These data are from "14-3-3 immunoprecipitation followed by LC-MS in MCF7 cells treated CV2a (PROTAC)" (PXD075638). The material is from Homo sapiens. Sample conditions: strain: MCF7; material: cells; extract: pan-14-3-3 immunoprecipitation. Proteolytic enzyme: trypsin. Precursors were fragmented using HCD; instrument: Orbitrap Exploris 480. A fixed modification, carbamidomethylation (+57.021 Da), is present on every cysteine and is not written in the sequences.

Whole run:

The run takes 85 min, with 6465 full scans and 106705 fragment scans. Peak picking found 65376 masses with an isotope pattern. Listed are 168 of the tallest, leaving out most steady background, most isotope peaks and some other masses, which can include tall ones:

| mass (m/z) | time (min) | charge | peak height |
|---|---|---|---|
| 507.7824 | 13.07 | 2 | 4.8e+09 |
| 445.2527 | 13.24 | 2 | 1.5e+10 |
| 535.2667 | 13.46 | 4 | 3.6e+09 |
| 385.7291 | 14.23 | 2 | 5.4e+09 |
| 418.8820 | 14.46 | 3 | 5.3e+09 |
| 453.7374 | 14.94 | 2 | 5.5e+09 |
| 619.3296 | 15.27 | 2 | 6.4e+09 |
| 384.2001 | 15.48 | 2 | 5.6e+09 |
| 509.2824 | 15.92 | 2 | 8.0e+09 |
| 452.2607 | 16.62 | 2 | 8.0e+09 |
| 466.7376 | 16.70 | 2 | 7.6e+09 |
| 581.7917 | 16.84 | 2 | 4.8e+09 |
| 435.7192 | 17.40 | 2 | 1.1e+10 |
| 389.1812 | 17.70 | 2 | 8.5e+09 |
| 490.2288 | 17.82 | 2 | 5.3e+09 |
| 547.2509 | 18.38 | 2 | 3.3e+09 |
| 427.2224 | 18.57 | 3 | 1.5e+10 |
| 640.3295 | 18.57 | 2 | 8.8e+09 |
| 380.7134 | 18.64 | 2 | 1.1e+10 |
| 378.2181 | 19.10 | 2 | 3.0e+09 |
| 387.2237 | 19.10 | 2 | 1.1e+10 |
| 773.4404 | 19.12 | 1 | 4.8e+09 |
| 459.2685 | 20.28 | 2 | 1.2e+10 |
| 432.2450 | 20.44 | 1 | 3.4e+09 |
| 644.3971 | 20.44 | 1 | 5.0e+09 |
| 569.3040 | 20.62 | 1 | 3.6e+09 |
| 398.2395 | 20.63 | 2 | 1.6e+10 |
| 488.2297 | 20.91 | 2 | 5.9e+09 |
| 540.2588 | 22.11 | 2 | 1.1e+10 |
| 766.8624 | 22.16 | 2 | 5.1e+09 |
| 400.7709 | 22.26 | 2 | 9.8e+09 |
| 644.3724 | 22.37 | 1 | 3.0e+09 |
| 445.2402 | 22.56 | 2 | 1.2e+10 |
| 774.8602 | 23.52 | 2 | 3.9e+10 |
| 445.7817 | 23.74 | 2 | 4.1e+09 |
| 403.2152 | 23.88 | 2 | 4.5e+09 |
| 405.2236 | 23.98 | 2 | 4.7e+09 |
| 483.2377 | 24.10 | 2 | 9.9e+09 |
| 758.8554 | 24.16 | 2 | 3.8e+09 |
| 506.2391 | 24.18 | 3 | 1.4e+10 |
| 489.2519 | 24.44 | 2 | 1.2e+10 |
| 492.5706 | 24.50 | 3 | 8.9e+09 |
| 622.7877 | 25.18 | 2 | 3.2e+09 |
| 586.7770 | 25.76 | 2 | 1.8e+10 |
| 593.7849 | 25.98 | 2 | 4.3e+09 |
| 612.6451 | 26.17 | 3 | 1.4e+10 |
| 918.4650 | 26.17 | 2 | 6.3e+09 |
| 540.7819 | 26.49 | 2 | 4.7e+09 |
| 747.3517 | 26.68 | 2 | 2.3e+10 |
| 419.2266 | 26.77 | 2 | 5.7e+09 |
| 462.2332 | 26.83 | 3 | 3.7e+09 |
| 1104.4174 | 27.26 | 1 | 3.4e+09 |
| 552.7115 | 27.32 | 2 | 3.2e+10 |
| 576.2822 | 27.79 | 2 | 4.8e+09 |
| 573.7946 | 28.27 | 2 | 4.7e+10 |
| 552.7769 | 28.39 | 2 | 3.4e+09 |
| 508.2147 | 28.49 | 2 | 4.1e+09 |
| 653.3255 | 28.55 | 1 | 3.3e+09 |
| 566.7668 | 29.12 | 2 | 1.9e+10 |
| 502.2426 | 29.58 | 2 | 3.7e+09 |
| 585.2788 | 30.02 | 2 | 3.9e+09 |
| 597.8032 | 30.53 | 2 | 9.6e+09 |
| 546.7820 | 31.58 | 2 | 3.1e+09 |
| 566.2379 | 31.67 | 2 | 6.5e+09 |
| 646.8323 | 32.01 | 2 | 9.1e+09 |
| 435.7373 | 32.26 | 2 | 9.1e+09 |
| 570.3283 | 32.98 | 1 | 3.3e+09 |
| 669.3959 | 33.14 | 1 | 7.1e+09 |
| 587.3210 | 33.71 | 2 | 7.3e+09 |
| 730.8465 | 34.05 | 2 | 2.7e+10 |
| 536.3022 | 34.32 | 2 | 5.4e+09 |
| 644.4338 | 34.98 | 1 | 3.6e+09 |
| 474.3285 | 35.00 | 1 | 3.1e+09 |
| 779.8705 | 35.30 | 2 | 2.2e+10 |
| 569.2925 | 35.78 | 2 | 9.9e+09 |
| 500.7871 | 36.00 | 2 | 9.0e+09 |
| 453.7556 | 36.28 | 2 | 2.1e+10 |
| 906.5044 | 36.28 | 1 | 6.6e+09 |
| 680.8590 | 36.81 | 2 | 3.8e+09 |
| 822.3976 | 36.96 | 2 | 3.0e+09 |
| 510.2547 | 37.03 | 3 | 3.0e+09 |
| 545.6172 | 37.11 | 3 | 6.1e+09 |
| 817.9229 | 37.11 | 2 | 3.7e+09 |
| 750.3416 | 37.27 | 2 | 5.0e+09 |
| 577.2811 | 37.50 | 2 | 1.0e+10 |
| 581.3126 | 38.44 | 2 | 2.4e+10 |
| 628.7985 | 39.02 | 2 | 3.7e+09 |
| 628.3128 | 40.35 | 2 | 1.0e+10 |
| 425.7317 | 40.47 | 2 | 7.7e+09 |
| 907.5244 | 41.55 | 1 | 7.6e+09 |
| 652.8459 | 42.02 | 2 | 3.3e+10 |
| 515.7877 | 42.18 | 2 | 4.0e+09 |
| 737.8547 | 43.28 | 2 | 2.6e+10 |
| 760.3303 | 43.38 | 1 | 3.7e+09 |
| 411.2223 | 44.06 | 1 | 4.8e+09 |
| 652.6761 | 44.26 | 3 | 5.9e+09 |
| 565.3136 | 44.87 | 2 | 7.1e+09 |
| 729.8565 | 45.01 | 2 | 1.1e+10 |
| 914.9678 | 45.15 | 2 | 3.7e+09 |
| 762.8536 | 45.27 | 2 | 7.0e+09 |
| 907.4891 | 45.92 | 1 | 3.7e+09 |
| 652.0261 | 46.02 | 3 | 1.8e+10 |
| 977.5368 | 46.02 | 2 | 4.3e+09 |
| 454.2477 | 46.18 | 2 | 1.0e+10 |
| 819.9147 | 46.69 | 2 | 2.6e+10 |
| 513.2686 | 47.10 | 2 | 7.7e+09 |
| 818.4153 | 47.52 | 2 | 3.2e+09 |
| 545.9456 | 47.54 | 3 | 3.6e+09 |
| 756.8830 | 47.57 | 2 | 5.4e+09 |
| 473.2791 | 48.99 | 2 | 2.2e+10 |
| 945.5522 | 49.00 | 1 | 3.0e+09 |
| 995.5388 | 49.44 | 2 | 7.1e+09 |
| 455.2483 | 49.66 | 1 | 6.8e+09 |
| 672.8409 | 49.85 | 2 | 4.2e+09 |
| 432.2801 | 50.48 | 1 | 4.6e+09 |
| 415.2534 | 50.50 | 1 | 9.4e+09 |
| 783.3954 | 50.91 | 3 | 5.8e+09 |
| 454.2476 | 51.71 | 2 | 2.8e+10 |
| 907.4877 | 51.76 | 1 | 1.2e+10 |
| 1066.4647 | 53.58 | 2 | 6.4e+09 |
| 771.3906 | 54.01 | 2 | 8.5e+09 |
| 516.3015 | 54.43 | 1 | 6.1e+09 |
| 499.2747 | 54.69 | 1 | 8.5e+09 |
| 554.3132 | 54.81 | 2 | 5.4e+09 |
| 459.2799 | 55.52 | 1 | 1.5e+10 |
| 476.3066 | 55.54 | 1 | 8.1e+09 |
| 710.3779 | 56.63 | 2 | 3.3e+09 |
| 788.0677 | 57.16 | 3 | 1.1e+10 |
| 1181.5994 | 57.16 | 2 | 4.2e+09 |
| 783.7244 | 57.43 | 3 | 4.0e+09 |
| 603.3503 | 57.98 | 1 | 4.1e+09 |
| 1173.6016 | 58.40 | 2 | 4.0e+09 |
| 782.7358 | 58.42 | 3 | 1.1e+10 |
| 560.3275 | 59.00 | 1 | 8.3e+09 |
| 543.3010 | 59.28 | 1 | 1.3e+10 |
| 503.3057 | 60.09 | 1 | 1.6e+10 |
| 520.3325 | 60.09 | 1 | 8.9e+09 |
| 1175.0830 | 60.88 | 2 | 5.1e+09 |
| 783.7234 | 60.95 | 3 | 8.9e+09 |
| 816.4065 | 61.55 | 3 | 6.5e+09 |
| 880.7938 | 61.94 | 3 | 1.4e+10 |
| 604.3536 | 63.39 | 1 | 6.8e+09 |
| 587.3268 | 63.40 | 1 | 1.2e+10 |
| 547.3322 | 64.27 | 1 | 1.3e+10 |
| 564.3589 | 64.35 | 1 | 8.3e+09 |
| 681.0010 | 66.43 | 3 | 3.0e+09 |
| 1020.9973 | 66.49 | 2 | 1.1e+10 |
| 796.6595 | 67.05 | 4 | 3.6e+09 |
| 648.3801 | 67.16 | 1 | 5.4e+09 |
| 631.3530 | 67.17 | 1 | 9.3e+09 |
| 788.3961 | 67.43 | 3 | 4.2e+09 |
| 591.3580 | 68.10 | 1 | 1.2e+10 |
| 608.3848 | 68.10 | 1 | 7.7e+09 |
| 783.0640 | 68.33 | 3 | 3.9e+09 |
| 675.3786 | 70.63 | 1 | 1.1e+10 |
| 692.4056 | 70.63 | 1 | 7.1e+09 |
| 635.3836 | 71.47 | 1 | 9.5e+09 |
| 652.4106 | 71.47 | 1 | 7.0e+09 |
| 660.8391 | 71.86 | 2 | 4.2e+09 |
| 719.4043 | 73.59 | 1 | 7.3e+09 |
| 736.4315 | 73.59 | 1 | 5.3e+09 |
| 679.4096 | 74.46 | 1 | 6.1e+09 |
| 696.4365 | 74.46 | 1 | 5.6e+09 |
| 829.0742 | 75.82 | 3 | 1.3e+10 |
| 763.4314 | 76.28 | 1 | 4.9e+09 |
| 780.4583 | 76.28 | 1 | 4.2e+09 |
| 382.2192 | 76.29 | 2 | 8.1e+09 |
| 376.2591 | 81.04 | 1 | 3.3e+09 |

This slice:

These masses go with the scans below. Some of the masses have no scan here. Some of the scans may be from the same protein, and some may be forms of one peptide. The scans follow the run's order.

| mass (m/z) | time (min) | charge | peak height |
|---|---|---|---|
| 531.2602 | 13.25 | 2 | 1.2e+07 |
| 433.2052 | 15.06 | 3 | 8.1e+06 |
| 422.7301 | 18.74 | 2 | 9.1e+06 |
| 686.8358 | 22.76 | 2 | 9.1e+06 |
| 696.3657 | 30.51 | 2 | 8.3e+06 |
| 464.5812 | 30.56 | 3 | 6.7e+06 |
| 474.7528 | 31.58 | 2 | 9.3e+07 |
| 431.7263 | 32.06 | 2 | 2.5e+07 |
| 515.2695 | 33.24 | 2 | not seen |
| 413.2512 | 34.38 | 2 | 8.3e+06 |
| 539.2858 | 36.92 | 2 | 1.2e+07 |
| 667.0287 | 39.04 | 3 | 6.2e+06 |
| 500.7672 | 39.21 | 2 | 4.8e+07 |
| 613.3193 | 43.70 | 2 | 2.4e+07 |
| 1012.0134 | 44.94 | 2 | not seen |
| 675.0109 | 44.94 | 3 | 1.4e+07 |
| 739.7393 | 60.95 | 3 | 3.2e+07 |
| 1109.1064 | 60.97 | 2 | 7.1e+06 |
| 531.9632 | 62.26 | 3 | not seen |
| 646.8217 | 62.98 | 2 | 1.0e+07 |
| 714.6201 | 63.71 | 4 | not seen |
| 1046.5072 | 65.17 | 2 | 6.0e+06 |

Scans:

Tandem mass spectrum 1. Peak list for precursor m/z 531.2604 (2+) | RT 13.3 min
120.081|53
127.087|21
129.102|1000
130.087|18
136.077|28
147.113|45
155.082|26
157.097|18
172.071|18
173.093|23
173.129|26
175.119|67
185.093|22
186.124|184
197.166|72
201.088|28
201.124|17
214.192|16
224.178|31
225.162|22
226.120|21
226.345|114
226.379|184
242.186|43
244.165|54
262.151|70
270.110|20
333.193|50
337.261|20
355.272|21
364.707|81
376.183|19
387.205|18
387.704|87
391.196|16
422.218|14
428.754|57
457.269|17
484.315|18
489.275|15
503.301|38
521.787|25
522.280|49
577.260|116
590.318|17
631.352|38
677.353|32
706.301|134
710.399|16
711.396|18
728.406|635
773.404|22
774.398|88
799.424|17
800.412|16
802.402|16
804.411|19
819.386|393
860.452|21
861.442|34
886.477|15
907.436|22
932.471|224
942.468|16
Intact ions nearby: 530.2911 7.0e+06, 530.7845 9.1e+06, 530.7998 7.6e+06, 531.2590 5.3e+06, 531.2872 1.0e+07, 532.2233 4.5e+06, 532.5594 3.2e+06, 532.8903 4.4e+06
Marked peaks: 147.113 y1 | 376.183 y3 | 489.275 y4 | 590.318 y5 | 677.353 y6 | 774.398 y7 | 387.704 y7++ | 861.442 y8 | 932.471 y9 | 201.088 b2 | 129.102 y1-H2O | 130.087 y1-NH3 | 422.218 y8-H2O++ | 270.110 b3-H2O | 173.093 a2
Ranking:
1. EASPSTLNDK, 90%
Protein: Ataxin-1 (ATXN1, P54253)

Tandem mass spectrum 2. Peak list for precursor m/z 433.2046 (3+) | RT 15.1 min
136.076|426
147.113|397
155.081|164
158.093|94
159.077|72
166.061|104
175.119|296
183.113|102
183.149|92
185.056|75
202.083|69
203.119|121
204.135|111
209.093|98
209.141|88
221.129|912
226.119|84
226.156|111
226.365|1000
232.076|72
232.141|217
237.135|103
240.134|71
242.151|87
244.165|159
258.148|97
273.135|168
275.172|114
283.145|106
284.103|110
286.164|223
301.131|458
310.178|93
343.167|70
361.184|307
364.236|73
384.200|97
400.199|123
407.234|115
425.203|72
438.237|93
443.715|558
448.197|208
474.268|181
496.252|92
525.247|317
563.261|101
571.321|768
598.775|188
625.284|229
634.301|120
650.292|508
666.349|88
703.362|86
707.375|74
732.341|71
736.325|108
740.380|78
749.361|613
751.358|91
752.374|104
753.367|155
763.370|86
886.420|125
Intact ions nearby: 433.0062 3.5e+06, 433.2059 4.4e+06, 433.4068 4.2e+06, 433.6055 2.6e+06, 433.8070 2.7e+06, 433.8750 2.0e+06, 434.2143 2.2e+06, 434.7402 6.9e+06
Marked peaks: 147.113 y1 | 275.172 y2 | 563.261 y4 | 650.292 y5 | 749.361 y6 | 886.420 y7 | 443.715 y7++ | 525.247 y8++ | 598.775 y9++ | 448.197 b7++ | 258.148 y2-NH3 | 732.341 y6-NH3 | 221.129 a2 | 400.199 YHV internal | 136.076 imm. Y
Ranking:
1. TFYHVSCQQK, 99%
Protein: Dedicator of cytokinesis protein 7 (DOCK7, Q96N67)

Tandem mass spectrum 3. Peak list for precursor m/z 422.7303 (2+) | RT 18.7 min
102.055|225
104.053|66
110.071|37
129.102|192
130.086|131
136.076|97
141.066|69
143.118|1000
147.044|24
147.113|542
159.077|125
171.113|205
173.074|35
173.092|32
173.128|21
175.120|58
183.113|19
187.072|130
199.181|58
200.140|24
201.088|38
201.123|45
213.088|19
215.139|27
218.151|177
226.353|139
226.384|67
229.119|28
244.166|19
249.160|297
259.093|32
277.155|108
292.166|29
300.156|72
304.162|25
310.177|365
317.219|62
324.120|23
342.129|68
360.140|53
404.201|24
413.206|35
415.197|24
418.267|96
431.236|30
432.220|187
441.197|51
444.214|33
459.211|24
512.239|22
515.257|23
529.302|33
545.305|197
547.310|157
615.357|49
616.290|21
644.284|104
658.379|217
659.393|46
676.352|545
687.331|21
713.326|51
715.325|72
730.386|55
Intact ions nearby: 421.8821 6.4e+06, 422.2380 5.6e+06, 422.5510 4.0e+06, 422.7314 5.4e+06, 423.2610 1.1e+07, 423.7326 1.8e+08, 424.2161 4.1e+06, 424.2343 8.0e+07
Marked peaks: 175.120 y1 | 304.162 y2 | 432.220 y3 | 545.305 y4 | 187.072 b2 | 300.156 b3 | 415.197 y3-NH3 | 159.077 a2 | 102.055 imm. E
Ranking:
1. GELIQER, 65%
Protein: Phosphatidate phosphatase LPIN2 (LPIN2, Q92539), if the peptide is right

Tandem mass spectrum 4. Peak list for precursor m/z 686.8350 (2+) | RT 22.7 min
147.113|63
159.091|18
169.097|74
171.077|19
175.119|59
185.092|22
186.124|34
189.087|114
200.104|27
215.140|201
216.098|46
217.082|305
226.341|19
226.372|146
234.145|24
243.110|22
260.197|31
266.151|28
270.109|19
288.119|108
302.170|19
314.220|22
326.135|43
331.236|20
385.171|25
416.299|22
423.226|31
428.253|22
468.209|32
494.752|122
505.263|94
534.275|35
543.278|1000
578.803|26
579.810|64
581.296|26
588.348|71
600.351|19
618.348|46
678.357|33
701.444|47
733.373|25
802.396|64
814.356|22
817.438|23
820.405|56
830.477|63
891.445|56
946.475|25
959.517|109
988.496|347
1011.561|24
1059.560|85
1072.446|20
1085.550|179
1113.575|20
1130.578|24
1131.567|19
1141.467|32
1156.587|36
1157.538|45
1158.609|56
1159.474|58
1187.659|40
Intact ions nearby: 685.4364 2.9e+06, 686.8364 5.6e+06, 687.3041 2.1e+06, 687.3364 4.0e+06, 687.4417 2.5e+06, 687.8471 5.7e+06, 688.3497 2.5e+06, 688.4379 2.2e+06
Marked peaks: 147.113 y1 | 234.145 y2 | 505.263 y5 | 618.348 y6 | 733.373 y7 | 820.405 y8 | 891.445 y9 | 988.496 y10 | 494.752 y10++ | 1085.550 y11 | 543.278 y11++ | 1156.587 y12 | 217.082 b2 | 288.119 b3 | 385.171 b4 | 802.396 y8-H2O | 534.275 y11-H2O++ | 270.109 b3-H2O | 189.087 a2 | 169.097 AP internal | 185.092 PS internal | 266.151 APP internal | 468.209 PPASD internal | 581.296 PPASDL internal
Ranking:
1. SEAPPASDLPSSSK, 99%
Protein: Phosphatidate phosphatase LPIN2 (LPIN2, Q92539)

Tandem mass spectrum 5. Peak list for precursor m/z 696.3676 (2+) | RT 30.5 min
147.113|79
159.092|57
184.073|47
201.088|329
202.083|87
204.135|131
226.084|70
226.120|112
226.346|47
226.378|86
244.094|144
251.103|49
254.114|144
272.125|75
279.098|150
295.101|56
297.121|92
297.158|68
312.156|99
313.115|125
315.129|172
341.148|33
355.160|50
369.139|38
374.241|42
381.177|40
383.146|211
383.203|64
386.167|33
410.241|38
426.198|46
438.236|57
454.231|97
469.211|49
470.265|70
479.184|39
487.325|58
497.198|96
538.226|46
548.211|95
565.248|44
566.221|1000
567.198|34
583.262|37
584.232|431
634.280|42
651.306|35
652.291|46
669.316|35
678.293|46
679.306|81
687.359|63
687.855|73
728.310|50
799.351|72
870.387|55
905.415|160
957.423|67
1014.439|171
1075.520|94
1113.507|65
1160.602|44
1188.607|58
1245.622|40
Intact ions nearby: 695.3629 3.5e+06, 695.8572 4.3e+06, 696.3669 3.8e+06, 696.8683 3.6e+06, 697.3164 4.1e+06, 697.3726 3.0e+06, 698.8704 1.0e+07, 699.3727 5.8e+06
Marked peaks: 147.113 y1 | 204.135 y2 | 374.241 y4 | 487.325 y5 | 905.415 b9 | 1075.520 b11 | 1188.607 b12 | 1245.622 b13 | 1160.602 a12 | 687.359 precursor-H2O++ | 687.855 precursor-NH3++
Ranking:
1. RYGAPSSADLGLGK, 90%
Protein: Ataxin-1 (ATXN1, P54253)
Likely interfering peptide: YDVGSAAYDTSDK [z=2] - 279.098 b2 | 565.248 y5 | 728.310 y6 | 799.351 y7 | 870.387 y8 | 957.423 y9 | 1014.439 y10 | 1113.507 y11

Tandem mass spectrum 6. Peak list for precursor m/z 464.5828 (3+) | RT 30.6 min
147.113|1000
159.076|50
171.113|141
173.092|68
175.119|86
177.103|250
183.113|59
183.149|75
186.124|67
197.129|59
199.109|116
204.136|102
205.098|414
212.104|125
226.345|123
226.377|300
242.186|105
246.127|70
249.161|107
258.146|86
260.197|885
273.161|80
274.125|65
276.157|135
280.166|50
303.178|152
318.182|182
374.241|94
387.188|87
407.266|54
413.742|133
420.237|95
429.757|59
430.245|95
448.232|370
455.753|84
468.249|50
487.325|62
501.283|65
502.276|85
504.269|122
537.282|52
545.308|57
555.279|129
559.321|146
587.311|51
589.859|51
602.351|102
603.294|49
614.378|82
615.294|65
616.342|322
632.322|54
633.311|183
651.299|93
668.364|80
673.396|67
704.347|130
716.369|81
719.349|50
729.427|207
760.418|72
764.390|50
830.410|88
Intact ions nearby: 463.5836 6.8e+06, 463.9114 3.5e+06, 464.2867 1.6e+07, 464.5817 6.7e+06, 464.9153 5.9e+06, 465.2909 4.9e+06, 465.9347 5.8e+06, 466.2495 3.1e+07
Same neutral mass as scan 5, at another charge and at about the same time. Shared peaks include that scan's y1, y2, y4 and y5.
Marked peaks: 147.113 y1 | 204.136 y2 | 374.241 y4 | 487.325 y5 | 602.351 y6 | 673.396 y7 | 760.418 y8 | 448.232 b4 | 632.322 b6 | 719.349 b7 | 186.124 y2-H2O | 615.294 b6-NH3 | 387.188 b8-NH3++ | 420.237 a4
Ranking:
1. RYGAPSSADLGLGK, 99%
Protein: Ataxin-1 (ATXN1, P54253)

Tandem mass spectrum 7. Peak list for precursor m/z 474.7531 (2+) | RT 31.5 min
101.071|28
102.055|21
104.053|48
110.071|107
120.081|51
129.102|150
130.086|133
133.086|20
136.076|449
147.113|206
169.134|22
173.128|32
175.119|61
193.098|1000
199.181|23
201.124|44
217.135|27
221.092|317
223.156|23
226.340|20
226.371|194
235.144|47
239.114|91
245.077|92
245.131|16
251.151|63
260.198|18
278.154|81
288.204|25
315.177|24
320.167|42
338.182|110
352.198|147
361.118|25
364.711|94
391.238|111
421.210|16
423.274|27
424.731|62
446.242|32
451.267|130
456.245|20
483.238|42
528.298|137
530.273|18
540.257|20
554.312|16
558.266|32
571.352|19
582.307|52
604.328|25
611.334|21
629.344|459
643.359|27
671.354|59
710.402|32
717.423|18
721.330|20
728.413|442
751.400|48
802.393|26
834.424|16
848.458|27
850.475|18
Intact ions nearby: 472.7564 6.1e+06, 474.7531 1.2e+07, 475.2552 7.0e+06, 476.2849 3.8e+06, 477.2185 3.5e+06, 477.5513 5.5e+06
Marked peaks: 147.113 y1 | 278.154 y2 | 391.238 y3 | 528.298 y4 | 629.344 y5 | 315.177 y5++ | 728.413 y6 | 364.711 y6++ | 446.242 y7++ | 221.092 b2 | 421.210 b4 | 558.266 b5 | 671.354 b6 | 802.393 b7 | 129.102 y1-H2O | 130.086 y1-NH3 | 611.334 y5-H2O | 710.402 y6-H2O | 540.257 b5-H2O | 193.098 a2 | 530.273 a5 | 643.359 a6 | 173.128 VT-CO internal | 201.124 VT internal | 223.156 HL-CO internal | 239.114 TH internal | 245.131 LM internal | 251.151 HL internal | 338.182 VTH internal | 352.198 THL internal | 451.267 VTHL internal | 483.238 THLM internal | 104.053 imm. M | 110.071 imm. H | 136.076 imm. Y
Ranking:
1. GYVTHLMK, 99%
Protein: Small ribosomal subunit protein eS17 (RPS17, P08708)

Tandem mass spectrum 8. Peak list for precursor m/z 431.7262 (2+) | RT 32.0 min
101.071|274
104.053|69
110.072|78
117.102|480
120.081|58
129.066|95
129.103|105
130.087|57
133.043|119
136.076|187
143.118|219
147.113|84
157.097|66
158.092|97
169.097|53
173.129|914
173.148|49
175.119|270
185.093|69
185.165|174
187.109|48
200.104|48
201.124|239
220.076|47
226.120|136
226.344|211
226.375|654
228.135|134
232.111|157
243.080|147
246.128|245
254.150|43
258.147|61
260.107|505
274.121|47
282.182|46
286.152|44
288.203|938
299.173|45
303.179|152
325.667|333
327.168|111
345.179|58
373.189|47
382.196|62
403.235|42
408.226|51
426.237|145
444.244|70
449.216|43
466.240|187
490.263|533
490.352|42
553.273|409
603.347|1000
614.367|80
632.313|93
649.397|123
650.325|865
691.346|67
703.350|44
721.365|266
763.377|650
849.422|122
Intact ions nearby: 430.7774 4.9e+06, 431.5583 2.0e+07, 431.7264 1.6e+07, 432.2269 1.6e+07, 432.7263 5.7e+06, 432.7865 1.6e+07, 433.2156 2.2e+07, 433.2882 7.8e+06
Marked peaks: 175.119 y1 | 288.203 y2 | 403.235 y3 | 490.263 y4 | 603.347 y5 | 763.377 y6 | 382.196 y6++ | 260.107 b2 | 373.189 b3 | 158.092 y1-NH3 | 232.111 a2 | 133.043 imm. C(cam)
Ranking:
1. VCISDLR, 98%
Protein: Rhotekin (RTKN, Q9BST9) (or a close relative)

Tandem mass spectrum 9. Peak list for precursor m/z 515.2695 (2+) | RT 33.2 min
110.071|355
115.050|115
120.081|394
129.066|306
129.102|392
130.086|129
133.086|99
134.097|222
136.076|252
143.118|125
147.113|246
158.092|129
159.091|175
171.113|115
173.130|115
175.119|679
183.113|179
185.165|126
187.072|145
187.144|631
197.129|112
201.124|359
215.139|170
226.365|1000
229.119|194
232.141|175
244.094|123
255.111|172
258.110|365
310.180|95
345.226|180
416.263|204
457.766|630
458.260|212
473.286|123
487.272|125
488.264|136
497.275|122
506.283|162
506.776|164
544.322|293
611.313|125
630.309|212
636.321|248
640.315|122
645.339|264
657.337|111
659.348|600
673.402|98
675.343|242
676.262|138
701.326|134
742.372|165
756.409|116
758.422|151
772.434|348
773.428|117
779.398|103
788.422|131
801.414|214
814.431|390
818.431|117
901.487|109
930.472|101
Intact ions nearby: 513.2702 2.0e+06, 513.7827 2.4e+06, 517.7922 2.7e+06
Marked peaks: 175.119 y1 | 232.141 y2 | 345.226 y3 | 416.263 y4 | 544.322 y5 | 659.348 y6 | 772.434 y7 | 129.066 b2 | 258.110 b3 | 158.092 y1-NH3
Ranking:
1. AGELDQALGR, 99%
Protein: Rhotekin (RTKN, Q9BST9)

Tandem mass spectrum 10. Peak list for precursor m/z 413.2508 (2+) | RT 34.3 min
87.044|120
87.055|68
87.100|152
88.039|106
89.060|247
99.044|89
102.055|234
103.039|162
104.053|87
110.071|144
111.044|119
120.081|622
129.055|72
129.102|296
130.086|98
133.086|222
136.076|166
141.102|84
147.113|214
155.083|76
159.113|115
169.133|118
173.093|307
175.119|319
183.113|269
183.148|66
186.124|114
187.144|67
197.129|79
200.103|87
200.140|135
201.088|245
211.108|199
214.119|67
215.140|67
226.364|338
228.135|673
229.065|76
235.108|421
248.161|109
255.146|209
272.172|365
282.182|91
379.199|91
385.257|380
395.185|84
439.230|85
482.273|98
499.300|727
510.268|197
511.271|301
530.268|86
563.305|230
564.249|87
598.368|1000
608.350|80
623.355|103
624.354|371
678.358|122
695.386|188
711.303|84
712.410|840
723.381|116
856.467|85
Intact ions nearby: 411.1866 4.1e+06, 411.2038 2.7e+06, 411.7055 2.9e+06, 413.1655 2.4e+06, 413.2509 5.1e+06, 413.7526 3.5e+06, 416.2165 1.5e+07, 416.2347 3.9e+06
Marked peaks: 175.119 y1 | 272.172 y2 | 385.257 y3 | 499.300 y4 | 598.368 y5 | 712.410 y6 | 228.135 b2 | 255.146 y2-NH3 | 482.273 y4-NH3 | 695.386 y6-NH3 | 211.108 b2-NH3 | 200.140 a2 | 87.055 imm. N
Ranking:
1. LNVNLPR, 99%
Protein: 1-phosphatidylinositol 4,5-bisphosphate phosphodiesterase eta-1 (PLCH1, Q4KWH8) (or a close relative)

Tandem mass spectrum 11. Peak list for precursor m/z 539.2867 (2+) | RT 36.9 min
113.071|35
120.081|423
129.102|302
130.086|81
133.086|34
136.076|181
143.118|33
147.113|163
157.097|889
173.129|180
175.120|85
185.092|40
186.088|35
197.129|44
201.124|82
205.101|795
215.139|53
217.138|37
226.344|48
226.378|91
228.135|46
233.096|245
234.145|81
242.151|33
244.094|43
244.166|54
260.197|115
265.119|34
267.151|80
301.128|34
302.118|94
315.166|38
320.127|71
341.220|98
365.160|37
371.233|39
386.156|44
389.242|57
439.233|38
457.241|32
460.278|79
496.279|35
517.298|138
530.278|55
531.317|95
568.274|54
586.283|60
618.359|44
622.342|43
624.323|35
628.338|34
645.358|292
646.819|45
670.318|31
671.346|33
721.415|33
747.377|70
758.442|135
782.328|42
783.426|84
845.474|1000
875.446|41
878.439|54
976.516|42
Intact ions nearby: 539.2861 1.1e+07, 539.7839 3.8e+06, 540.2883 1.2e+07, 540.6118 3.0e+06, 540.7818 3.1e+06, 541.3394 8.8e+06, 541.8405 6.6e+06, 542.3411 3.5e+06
Marked peaks: 147.113 y1 | 260.197 y2 | 389.242 y3 | 460.278 y4 | 531.317 y5 | 645.358 y6 | 758.442 y7 | 845.474 y8 | 976.516 y9 | 233.096 b2 | 320.127 b3 | 129.102 y1-H2O | 130.086 y1-NH3 | 371.233 y3-H2O | 628.338 y6-NH3 | 302.118 b3-H2O | 205.101 a2 | 530.278 precursor-H2O++ | 173.129 SI-CO internal | 186.088 NA internal | 201.124 SI internal | 228.135 IN internal | 315.166 SIN internal
Ranking:
1. TMSINAAELK, 99%
Protein: Protein virilizer homolog (VIRMA, Q69YN4)

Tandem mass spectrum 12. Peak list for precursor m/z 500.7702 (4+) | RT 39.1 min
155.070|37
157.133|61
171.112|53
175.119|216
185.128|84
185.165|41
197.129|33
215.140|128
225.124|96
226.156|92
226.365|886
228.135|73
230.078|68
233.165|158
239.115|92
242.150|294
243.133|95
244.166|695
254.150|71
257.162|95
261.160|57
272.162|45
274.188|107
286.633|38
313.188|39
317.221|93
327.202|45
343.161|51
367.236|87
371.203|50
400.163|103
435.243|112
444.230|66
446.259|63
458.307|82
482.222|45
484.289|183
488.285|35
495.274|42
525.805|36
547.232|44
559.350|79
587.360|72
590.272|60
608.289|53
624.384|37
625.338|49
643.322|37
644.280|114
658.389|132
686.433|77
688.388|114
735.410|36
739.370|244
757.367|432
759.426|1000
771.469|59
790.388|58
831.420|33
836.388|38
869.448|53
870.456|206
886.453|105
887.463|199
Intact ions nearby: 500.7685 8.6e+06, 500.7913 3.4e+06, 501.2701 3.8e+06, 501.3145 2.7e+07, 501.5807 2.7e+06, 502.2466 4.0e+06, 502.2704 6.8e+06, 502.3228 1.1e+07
Marked peaks: none
Ranking: none found

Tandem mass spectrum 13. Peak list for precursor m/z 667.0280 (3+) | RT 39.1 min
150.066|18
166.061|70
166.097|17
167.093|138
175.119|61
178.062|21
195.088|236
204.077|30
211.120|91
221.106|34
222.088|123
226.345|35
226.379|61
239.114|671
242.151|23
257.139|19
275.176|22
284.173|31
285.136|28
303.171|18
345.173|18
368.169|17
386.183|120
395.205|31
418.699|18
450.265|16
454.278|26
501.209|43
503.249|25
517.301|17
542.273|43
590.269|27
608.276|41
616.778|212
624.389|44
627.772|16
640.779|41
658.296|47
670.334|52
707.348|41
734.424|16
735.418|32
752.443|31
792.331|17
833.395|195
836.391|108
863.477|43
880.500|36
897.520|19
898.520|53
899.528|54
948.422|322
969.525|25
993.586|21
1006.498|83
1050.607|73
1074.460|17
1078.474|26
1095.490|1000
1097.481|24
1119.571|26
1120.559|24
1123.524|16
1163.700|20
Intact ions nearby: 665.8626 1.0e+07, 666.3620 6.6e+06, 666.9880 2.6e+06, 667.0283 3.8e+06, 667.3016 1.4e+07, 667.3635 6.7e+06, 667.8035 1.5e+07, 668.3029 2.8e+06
Marked peaks: 284.173 y2 | 454.278 y4 | 624.389 y6 | 752.443 y7 | 880.500 y8 | 993.586 y9 | 1050.607 y10 | 1163.700 y11 | 195.088 b2 | 608.276 b7 | 707.348 b8 | 836.391 b9 | 418.699 b9++ | 1006.498 b11 | 1119.571 b12 | 735.418 y7-NH3 | 863.477 y8-NH3 | 590.269 b7-H2O | 167.093 a2
Ranking:
1. HGPAGTSVELGLQQGIGLHK, 99%
Protein: Ataxin-1 (ATXN1, P54253)
Likely interfering peptide: THFDYQFGYR [z=2] - 175.119 y1 | 239.114 b2 | 386.183 b3 | 395.205 y3 | 501.209 b4 | 542.273 y4 | 670.334 y5 | 792.331 b6 | 833.395 y6 | 948.422 y7 | 1095.490 y8

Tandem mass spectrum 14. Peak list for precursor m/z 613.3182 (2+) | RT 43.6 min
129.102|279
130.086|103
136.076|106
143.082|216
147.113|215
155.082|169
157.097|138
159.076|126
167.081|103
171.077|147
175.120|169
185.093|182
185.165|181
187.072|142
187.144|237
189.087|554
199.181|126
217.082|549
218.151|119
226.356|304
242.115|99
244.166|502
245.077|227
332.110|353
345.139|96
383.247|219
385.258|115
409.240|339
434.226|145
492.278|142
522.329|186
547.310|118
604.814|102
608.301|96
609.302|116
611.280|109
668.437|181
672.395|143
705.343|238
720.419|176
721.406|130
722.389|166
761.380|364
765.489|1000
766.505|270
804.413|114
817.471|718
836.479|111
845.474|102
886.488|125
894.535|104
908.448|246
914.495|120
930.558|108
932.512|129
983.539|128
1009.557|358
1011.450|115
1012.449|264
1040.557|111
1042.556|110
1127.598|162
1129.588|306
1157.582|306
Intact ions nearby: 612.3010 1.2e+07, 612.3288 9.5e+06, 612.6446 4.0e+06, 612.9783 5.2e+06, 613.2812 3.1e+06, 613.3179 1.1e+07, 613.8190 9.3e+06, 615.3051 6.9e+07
Marked peaks: 147.113 y1 | 244.166 y2 | 668.437 y6 | 765.489 y7 | 383.247 y7++ | 894.535 y8 | 1009.557 y9 | 217.082 b2 | 332.110 b3 | 129.102 y1-H2O | 130.086 y1-NH3 | 189.087 a2 | 604.814 precursor-NH3++ | 522.329 PPLTL internal
Ranking:
1. SEDEPPLTLPK, 99%
Protein: Ataxin-1 (ATXN1, P54253)

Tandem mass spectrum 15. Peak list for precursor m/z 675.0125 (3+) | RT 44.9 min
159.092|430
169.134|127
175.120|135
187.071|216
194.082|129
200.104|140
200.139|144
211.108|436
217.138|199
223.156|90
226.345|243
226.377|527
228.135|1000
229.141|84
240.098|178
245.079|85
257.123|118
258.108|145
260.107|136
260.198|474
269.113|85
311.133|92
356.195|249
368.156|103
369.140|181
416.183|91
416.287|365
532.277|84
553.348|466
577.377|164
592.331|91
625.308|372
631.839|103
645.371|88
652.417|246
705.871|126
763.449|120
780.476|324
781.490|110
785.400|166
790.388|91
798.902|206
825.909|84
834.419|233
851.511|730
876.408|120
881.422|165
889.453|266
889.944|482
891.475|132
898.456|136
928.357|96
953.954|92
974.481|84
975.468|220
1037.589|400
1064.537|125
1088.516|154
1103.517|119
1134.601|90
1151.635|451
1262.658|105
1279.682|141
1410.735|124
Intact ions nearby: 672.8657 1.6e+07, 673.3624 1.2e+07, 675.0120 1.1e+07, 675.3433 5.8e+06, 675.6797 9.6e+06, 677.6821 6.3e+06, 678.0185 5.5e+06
Marked peaks: 260.198 y2 | 416.287 y4 | 553.348 y5 | 652.417 y6 | 780.476 y7 | 851.511 y8 | 1037.589 y9 | 1151.635 y10 | 1279.682 y11 | 1410.735 y12 | 705.871 y12++ | 798.902 y14++ | 834.419 y15++ | 898.456 y16++ | 228.135 b2 | 356.195 b3 | 763.449 y7-NH3 | 1134.601 y10-NH3 | 1262.658 y11-NH3 | 631.839 y11-NH3++ | 790.388 y14-NH3++ | 825.909 y15-NH3++ | 889.453 y16-H2O++ | 889.944 y16-NH3++ | 211.108 b2-NH3 | 200.139 a2 | 187.071 GE internal | 200.104 QA internal | 240.098 AGE-H2O internal | 257.123 QQ internal | 258.108 AGE internal | 260.107 MQ internal | 159.092 imm. W
Ranking:
1. VQQAGEMQNWAQVHGVLK, 99%
Protein: Rhotekin (RTKN, Q9BST9)

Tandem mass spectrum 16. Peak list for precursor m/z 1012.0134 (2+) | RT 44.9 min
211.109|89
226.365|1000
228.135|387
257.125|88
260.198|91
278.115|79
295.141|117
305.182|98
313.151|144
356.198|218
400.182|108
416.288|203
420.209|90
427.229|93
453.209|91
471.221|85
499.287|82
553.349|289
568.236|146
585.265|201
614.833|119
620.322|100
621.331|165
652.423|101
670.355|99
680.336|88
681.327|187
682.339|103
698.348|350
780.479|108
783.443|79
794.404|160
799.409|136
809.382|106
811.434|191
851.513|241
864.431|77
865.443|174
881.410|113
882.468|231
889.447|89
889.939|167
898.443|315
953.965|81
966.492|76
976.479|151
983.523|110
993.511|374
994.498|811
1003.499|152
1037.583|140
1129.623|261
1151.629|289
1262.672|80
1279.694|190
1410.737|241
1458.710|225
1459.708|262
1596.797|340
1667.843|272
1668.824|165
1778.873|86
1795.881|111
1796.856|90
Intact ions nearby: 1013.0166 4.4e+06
Same neutral mass as scan 15, at another charge and at about the same time. Recurring here: scan 15's y6, y7, y8, y9, y10, y11, y12 and y16++.
Marked peaks: 260.198 y2 | 416.288 y4 | 553.349 y5 | 652.423 y6 | 780.479 y7 | 851.513 y8 | 1037.583 y9 | 1151.629 y10 | 1279.694 y11 | 1410.737 y12 | 1596.797 y14 | 1667.843 y15 | 1795.881 y16 | 898.443 y16++ | 228.135 b2 | 356.198 b3 | 427.229 b4 | 1262.672 y11-NH3 | 1778.873 y16-NH3 | 889.447 y16-H2O++ | 889.939 y16-NH3++ | 953.965 y17-NH3++ | 211.109 b2-NH3 | 1003.499 precursor-NH3++ | 257.125 QAG internal
Ranking:
1. VQQAGEMQNWAQVHGVLK, 99%
Protein: Rhotekin (RTKN, Q9BST9)

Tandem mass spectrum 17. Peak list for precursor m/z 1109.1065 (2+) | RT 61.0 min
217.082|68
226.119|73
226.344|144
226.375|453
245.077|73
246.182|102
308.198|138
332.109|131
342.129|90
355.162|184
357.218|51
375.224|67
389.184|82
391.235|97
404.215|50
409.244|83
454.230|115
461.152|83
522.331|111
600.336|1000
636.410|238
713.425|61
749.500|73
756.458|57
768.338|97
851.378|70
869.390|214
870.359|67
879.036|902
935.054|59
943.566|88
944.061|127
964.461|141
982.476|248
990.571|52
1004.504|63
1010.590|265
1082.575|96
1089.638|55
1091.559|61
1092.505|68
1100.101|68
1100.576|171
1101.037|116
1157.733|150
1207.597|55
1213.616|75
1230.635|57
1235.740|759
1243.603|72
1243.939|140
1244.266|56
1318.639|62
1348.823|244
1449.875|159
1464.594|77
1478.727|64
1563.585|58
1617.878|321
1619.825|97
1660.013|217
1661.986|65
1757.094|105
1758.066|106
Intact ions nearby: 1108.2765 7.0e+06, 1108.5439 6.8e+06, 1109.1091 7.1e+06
Against scan 14, the neutral mass is about 991.58 Da heavier. Shared peaks include scan 14's b2 and b3. Moved by the same mass, divided by the ion's charge: scan 14's y2 to 1235.740 (y11 here), y6 to 1660.013 (y15 here), y7++ to 879.036 (y16++ here).
Marked peaks: 246.182 y2 | 375.224 y3 | 600.336 y5 | 713.425 y6 | 1010.590 y9 | 1235.740 y11 | 1348.823 y12 | 1449.875 y13 | 1660.013 y15 | 879.036 y16++ | 217.082 b2 | 332.109 b3 | 461.152 b4 | 768.338 b7 | 869.390 b8 | 982.476 b9 | 1617.878 b15 | 357.218 y3-H2O | 851.378 b8-H2O | 964.461 b9-H2O | 1100.101 precursor-H2O++ | 226.119 PQ internal | 245.077 ED internal | 308.198 PPL internal | 342.129 DEP internal | 355.162 PQE internal | 409.244 PPLT internal | 454.230 PQEV internal | 522.331 PPLTL internal | 636.410 PKPSLI internal
Ranking:
1. SEDEPPLTLPKPSLIPQEVK, 99%
Protein: Ataxin-1 (ATXN1, P54253)

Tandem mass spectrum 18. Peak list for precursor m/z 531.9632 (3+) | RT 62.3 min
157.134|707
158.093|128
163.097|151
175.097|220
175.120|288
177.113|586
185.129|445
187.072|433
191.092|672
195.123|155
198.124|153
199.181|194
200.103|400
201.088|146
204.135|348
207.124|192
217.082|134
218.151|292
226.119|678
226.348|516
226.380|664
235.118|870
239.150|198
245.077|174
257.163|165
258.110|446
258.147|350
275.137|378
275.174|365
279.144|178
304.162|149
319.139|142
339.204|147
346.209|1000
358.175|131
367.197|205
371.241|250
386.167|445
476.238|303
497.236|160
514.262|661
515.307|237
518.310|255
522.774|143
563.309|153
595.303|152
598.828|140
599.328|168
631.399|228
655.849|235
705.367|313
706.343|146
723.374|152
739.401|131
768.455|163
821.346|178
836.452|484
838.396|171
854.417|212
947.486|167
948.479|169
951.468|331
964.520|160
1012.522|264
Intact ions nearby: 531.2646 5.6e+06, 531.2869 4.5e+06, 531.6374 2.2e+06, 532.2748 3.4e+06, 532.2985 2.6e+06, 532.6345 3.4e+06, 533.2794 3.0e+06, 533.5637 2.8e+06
Marked peaks: 175.120 y1 | 371.241 y3 | 518.310 y4 | 631.399 y5 | 768.455 y6 | 1012.522 y8 | 563.309 y9++ | 598.828 y10++ | 655.849 y11++ | 185.129 b2 | 158.093 y1-NH3 | 257.163 y2-NH3 | 157.134 a2 | 599.328 y10++ isotope
Ranking:
1. ALVNALDEHLFPVR, 99%
Protein: Dedicator of cytokinesis protein 7 (DOCK7, Q96N67)

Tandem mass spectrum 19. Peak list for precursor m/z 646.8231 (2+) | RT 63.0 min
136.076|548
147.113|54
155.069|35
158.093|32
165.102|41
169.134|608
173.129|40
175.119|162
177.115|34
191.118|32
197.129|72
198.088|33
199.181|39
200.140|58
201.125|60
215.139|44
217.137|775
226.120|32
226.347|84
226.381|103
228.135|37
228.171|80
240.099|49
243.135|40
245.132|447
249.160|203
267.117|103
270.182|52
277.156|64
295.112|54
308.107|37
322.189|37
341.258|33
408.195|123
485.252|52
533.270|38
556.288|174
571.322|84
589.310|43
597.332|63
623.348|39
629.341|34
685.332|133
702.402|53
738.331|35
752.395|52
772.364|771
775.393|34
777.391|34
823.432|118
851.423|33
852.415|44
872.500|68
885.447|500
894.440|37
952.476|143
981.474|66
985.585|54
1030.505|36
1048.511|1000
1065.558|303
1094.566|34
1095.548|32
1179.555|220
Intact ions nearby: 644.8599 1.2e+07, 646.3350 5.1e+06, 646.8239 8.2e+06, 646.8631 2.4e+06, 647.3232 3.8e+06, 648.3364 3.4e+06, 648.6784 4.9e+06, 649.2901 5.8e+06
Marked peaks: 175.119 y1 | 322.189 y2 | 485.252 y3 | 556.288 y4 | 685.332 y5 | 772.364 y6 | 885.447 y7 | 1048.511 y8 | 1179.555 y9 | 245.132 b2 | 408.195 b3 | 158.093 y1-NH3 | 1030.505 y8-H2O | 217.137 a2 | 173.129 LS-CO internal | 201.125 LS internal | 249.160 YL-CO internal | 267.117 MY-CO internal | 277.156 YL internal | 295.112 MY internal | 136.076 imm. Y
Ranking:
1. IMYLSEAYFR, 99%
Protein: Sulfide:quinone oxidoreductase, mitochondrial (SQOR, Q9Y6N5)

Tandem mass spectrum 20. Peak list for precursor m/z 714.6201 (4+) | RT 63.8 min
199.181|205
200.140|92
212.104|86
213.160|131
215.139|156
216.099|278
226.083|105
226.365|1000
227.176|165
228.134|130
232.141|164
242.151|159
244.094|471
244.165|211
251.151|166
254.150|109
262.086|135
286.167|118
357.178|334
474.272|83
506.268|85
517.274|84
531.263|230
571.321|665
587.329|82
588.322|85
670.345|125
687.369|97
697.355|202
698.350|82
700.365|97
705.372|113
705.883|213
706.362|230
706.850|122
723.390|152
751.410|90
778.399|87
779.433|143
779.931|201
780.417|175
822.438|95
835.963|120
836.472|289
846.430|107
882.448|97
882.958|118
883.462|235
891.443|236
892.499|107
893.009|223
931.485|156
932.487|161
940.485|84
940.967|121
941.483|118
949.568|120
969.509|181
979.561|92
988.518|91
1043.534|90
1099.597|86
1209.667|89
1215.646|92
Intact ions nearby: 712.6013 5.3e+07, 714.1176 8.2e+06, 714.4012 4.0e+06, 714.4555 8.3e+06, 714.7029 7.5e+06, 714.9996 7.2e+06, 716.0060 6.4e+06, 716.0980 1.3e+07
Marked peaks: none
Ranking: no confident match

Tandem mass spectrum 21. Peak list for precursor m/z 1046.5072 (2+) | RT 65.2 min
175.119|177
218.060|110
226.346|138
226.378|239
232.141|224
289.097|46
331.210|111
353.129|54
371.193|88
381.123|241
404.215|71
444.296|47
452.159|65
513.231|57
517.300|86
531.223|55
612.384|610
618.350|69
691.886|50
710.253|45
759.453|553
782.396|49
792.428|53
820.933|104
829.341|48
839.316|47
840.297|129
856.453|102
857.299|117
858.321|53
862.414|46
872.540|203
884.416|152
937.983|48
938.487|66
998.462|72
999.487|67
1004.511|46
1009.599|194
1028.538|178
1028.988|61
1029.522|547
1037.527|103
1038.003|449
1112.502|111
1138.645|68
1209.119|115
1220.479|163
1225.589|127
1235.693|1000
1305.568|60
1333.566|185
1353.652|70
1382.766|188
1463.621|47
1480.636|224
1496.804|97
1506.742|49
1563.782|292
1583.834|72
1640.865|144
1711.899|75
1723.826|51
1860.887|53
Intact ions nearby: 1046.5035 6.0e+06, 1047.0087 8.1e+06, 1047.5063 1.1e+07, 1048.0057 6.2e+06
Marked peaks: 175.119 y1 | 232.141 y2 | 331.210 y3 | 444.296 y4 | 612.384 y6 | 759.453 y7 | 872.540 y8 | 1009.599 y9 | 1138.645 y10 | 1235.693 y11 | 618.350 y11++ | 1382.766 y12 | 691.886 y12++ | 1496.804 y13 | 1583.834 y14 | 792.428 y14++ | 1640.865 y15 | 820.933 y15++ | 1711.899 y16 | 856.453 y16++ | 937.983 y17++ | 218.060 b2 | 381.123 b3 | 452.159 b4 | 710.253 b7 | 1220.479 b11 | 1333.566 b12 | 1480.636 b13 | 1860.887 b17 | 839.316 b8-H2O | 840.297 b8-NH3 | 1463.621 b13-NH3 | 353.129 a3 | 1305.568 a12 | 1038.003 precursor-NH3++ | 938.487 y17++ isotope
Ranking:
1. CGYAGSNFPEHIFPALVGR, 99%
Protein: Actin-related protein 2 (ACTR2, P61160)

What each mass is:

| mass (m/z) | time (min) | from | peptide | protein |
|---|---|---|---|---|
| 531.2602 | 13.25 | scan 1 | EASPSTLNDK | ATXN1 |
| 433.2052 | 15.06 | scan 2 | TFYHVSCQQK | DOCK7 |
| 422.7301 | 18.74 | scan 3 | GELIQER (uncertain) | LPIN2, if the peptide is right |
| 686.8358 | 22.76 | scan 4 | SEAPPASDLPSSSK | LPIN2 |
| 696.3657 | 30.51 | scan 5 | RYGAPSSADLGLGK | ATXN1 |
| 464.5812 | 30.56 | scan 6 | RYGAPSSADLGLGK | ATXN1 |
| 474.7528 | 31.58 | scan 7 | GYVTHLMK | RPS17 |
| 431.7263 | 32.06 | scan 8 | VCISDLR | RTKN (or a close relative) |
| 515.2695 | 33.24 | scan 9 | AGELDQALGR | RTKN |
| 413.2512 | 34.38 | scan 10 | LNVNLPR | PLCH1 (or a close relative) |
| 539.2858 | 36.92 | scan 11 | TMSINAAELK | VIRMA |
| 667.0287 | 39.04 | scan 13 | HGPAGTSVELGLQQGIGLHK | ATXN1 |
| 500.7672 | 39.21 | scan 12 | unknown | - |
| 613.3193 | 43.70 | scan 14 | SEDEPPLTLPK | ATXN1 |
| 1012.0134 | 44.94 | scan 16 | VQQAGEMQNWAQVHGVLK | RTKN |
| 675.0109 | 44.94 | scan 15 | VQQAGEMQNWAQVHGVLK | RTKN |
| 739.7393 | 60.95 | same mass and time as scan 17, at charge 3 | SEDEPPLTLPKPSLIPQEVK | ATXN1 |
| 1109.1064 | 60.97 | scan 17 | SEDEPPLTLPKPSLIPQEVK | ATXN1 |
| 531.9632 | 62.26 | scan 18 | ALVNALDEHLFPVR | DOCK7 |
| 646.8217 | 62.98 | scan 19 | IMYLSEAYFR | SQOR |
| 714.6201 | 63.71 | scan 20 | unknown | - |
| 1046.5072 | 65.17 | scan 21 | CGYAGSNFPEHIFPALVGR | ACTR2 |

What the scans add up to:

- Scans 1, 5, 6, 13, 14 and 17: 5 peptides of Ataxin-1 (ATXN1, P54253). These scans cover residues 60-79, 333-346, 404-413 and 785-804 of its 815 residues.
- Scans 2 and 18: 2 peptides of Dedicator of cytokinesis protein 7 (DOCK7, Q96N67). These scans cover residues 649-658 and 742-755 of its 2140 residues.
- Scans 8, 9, 15 and 16: 3 peptides of Rhotekin (RTKN, Q9BST9). These scans cover residues 121-127, 318-335 and 368-377 of its 563 residues. 1 of the peptides could also come from a close relative.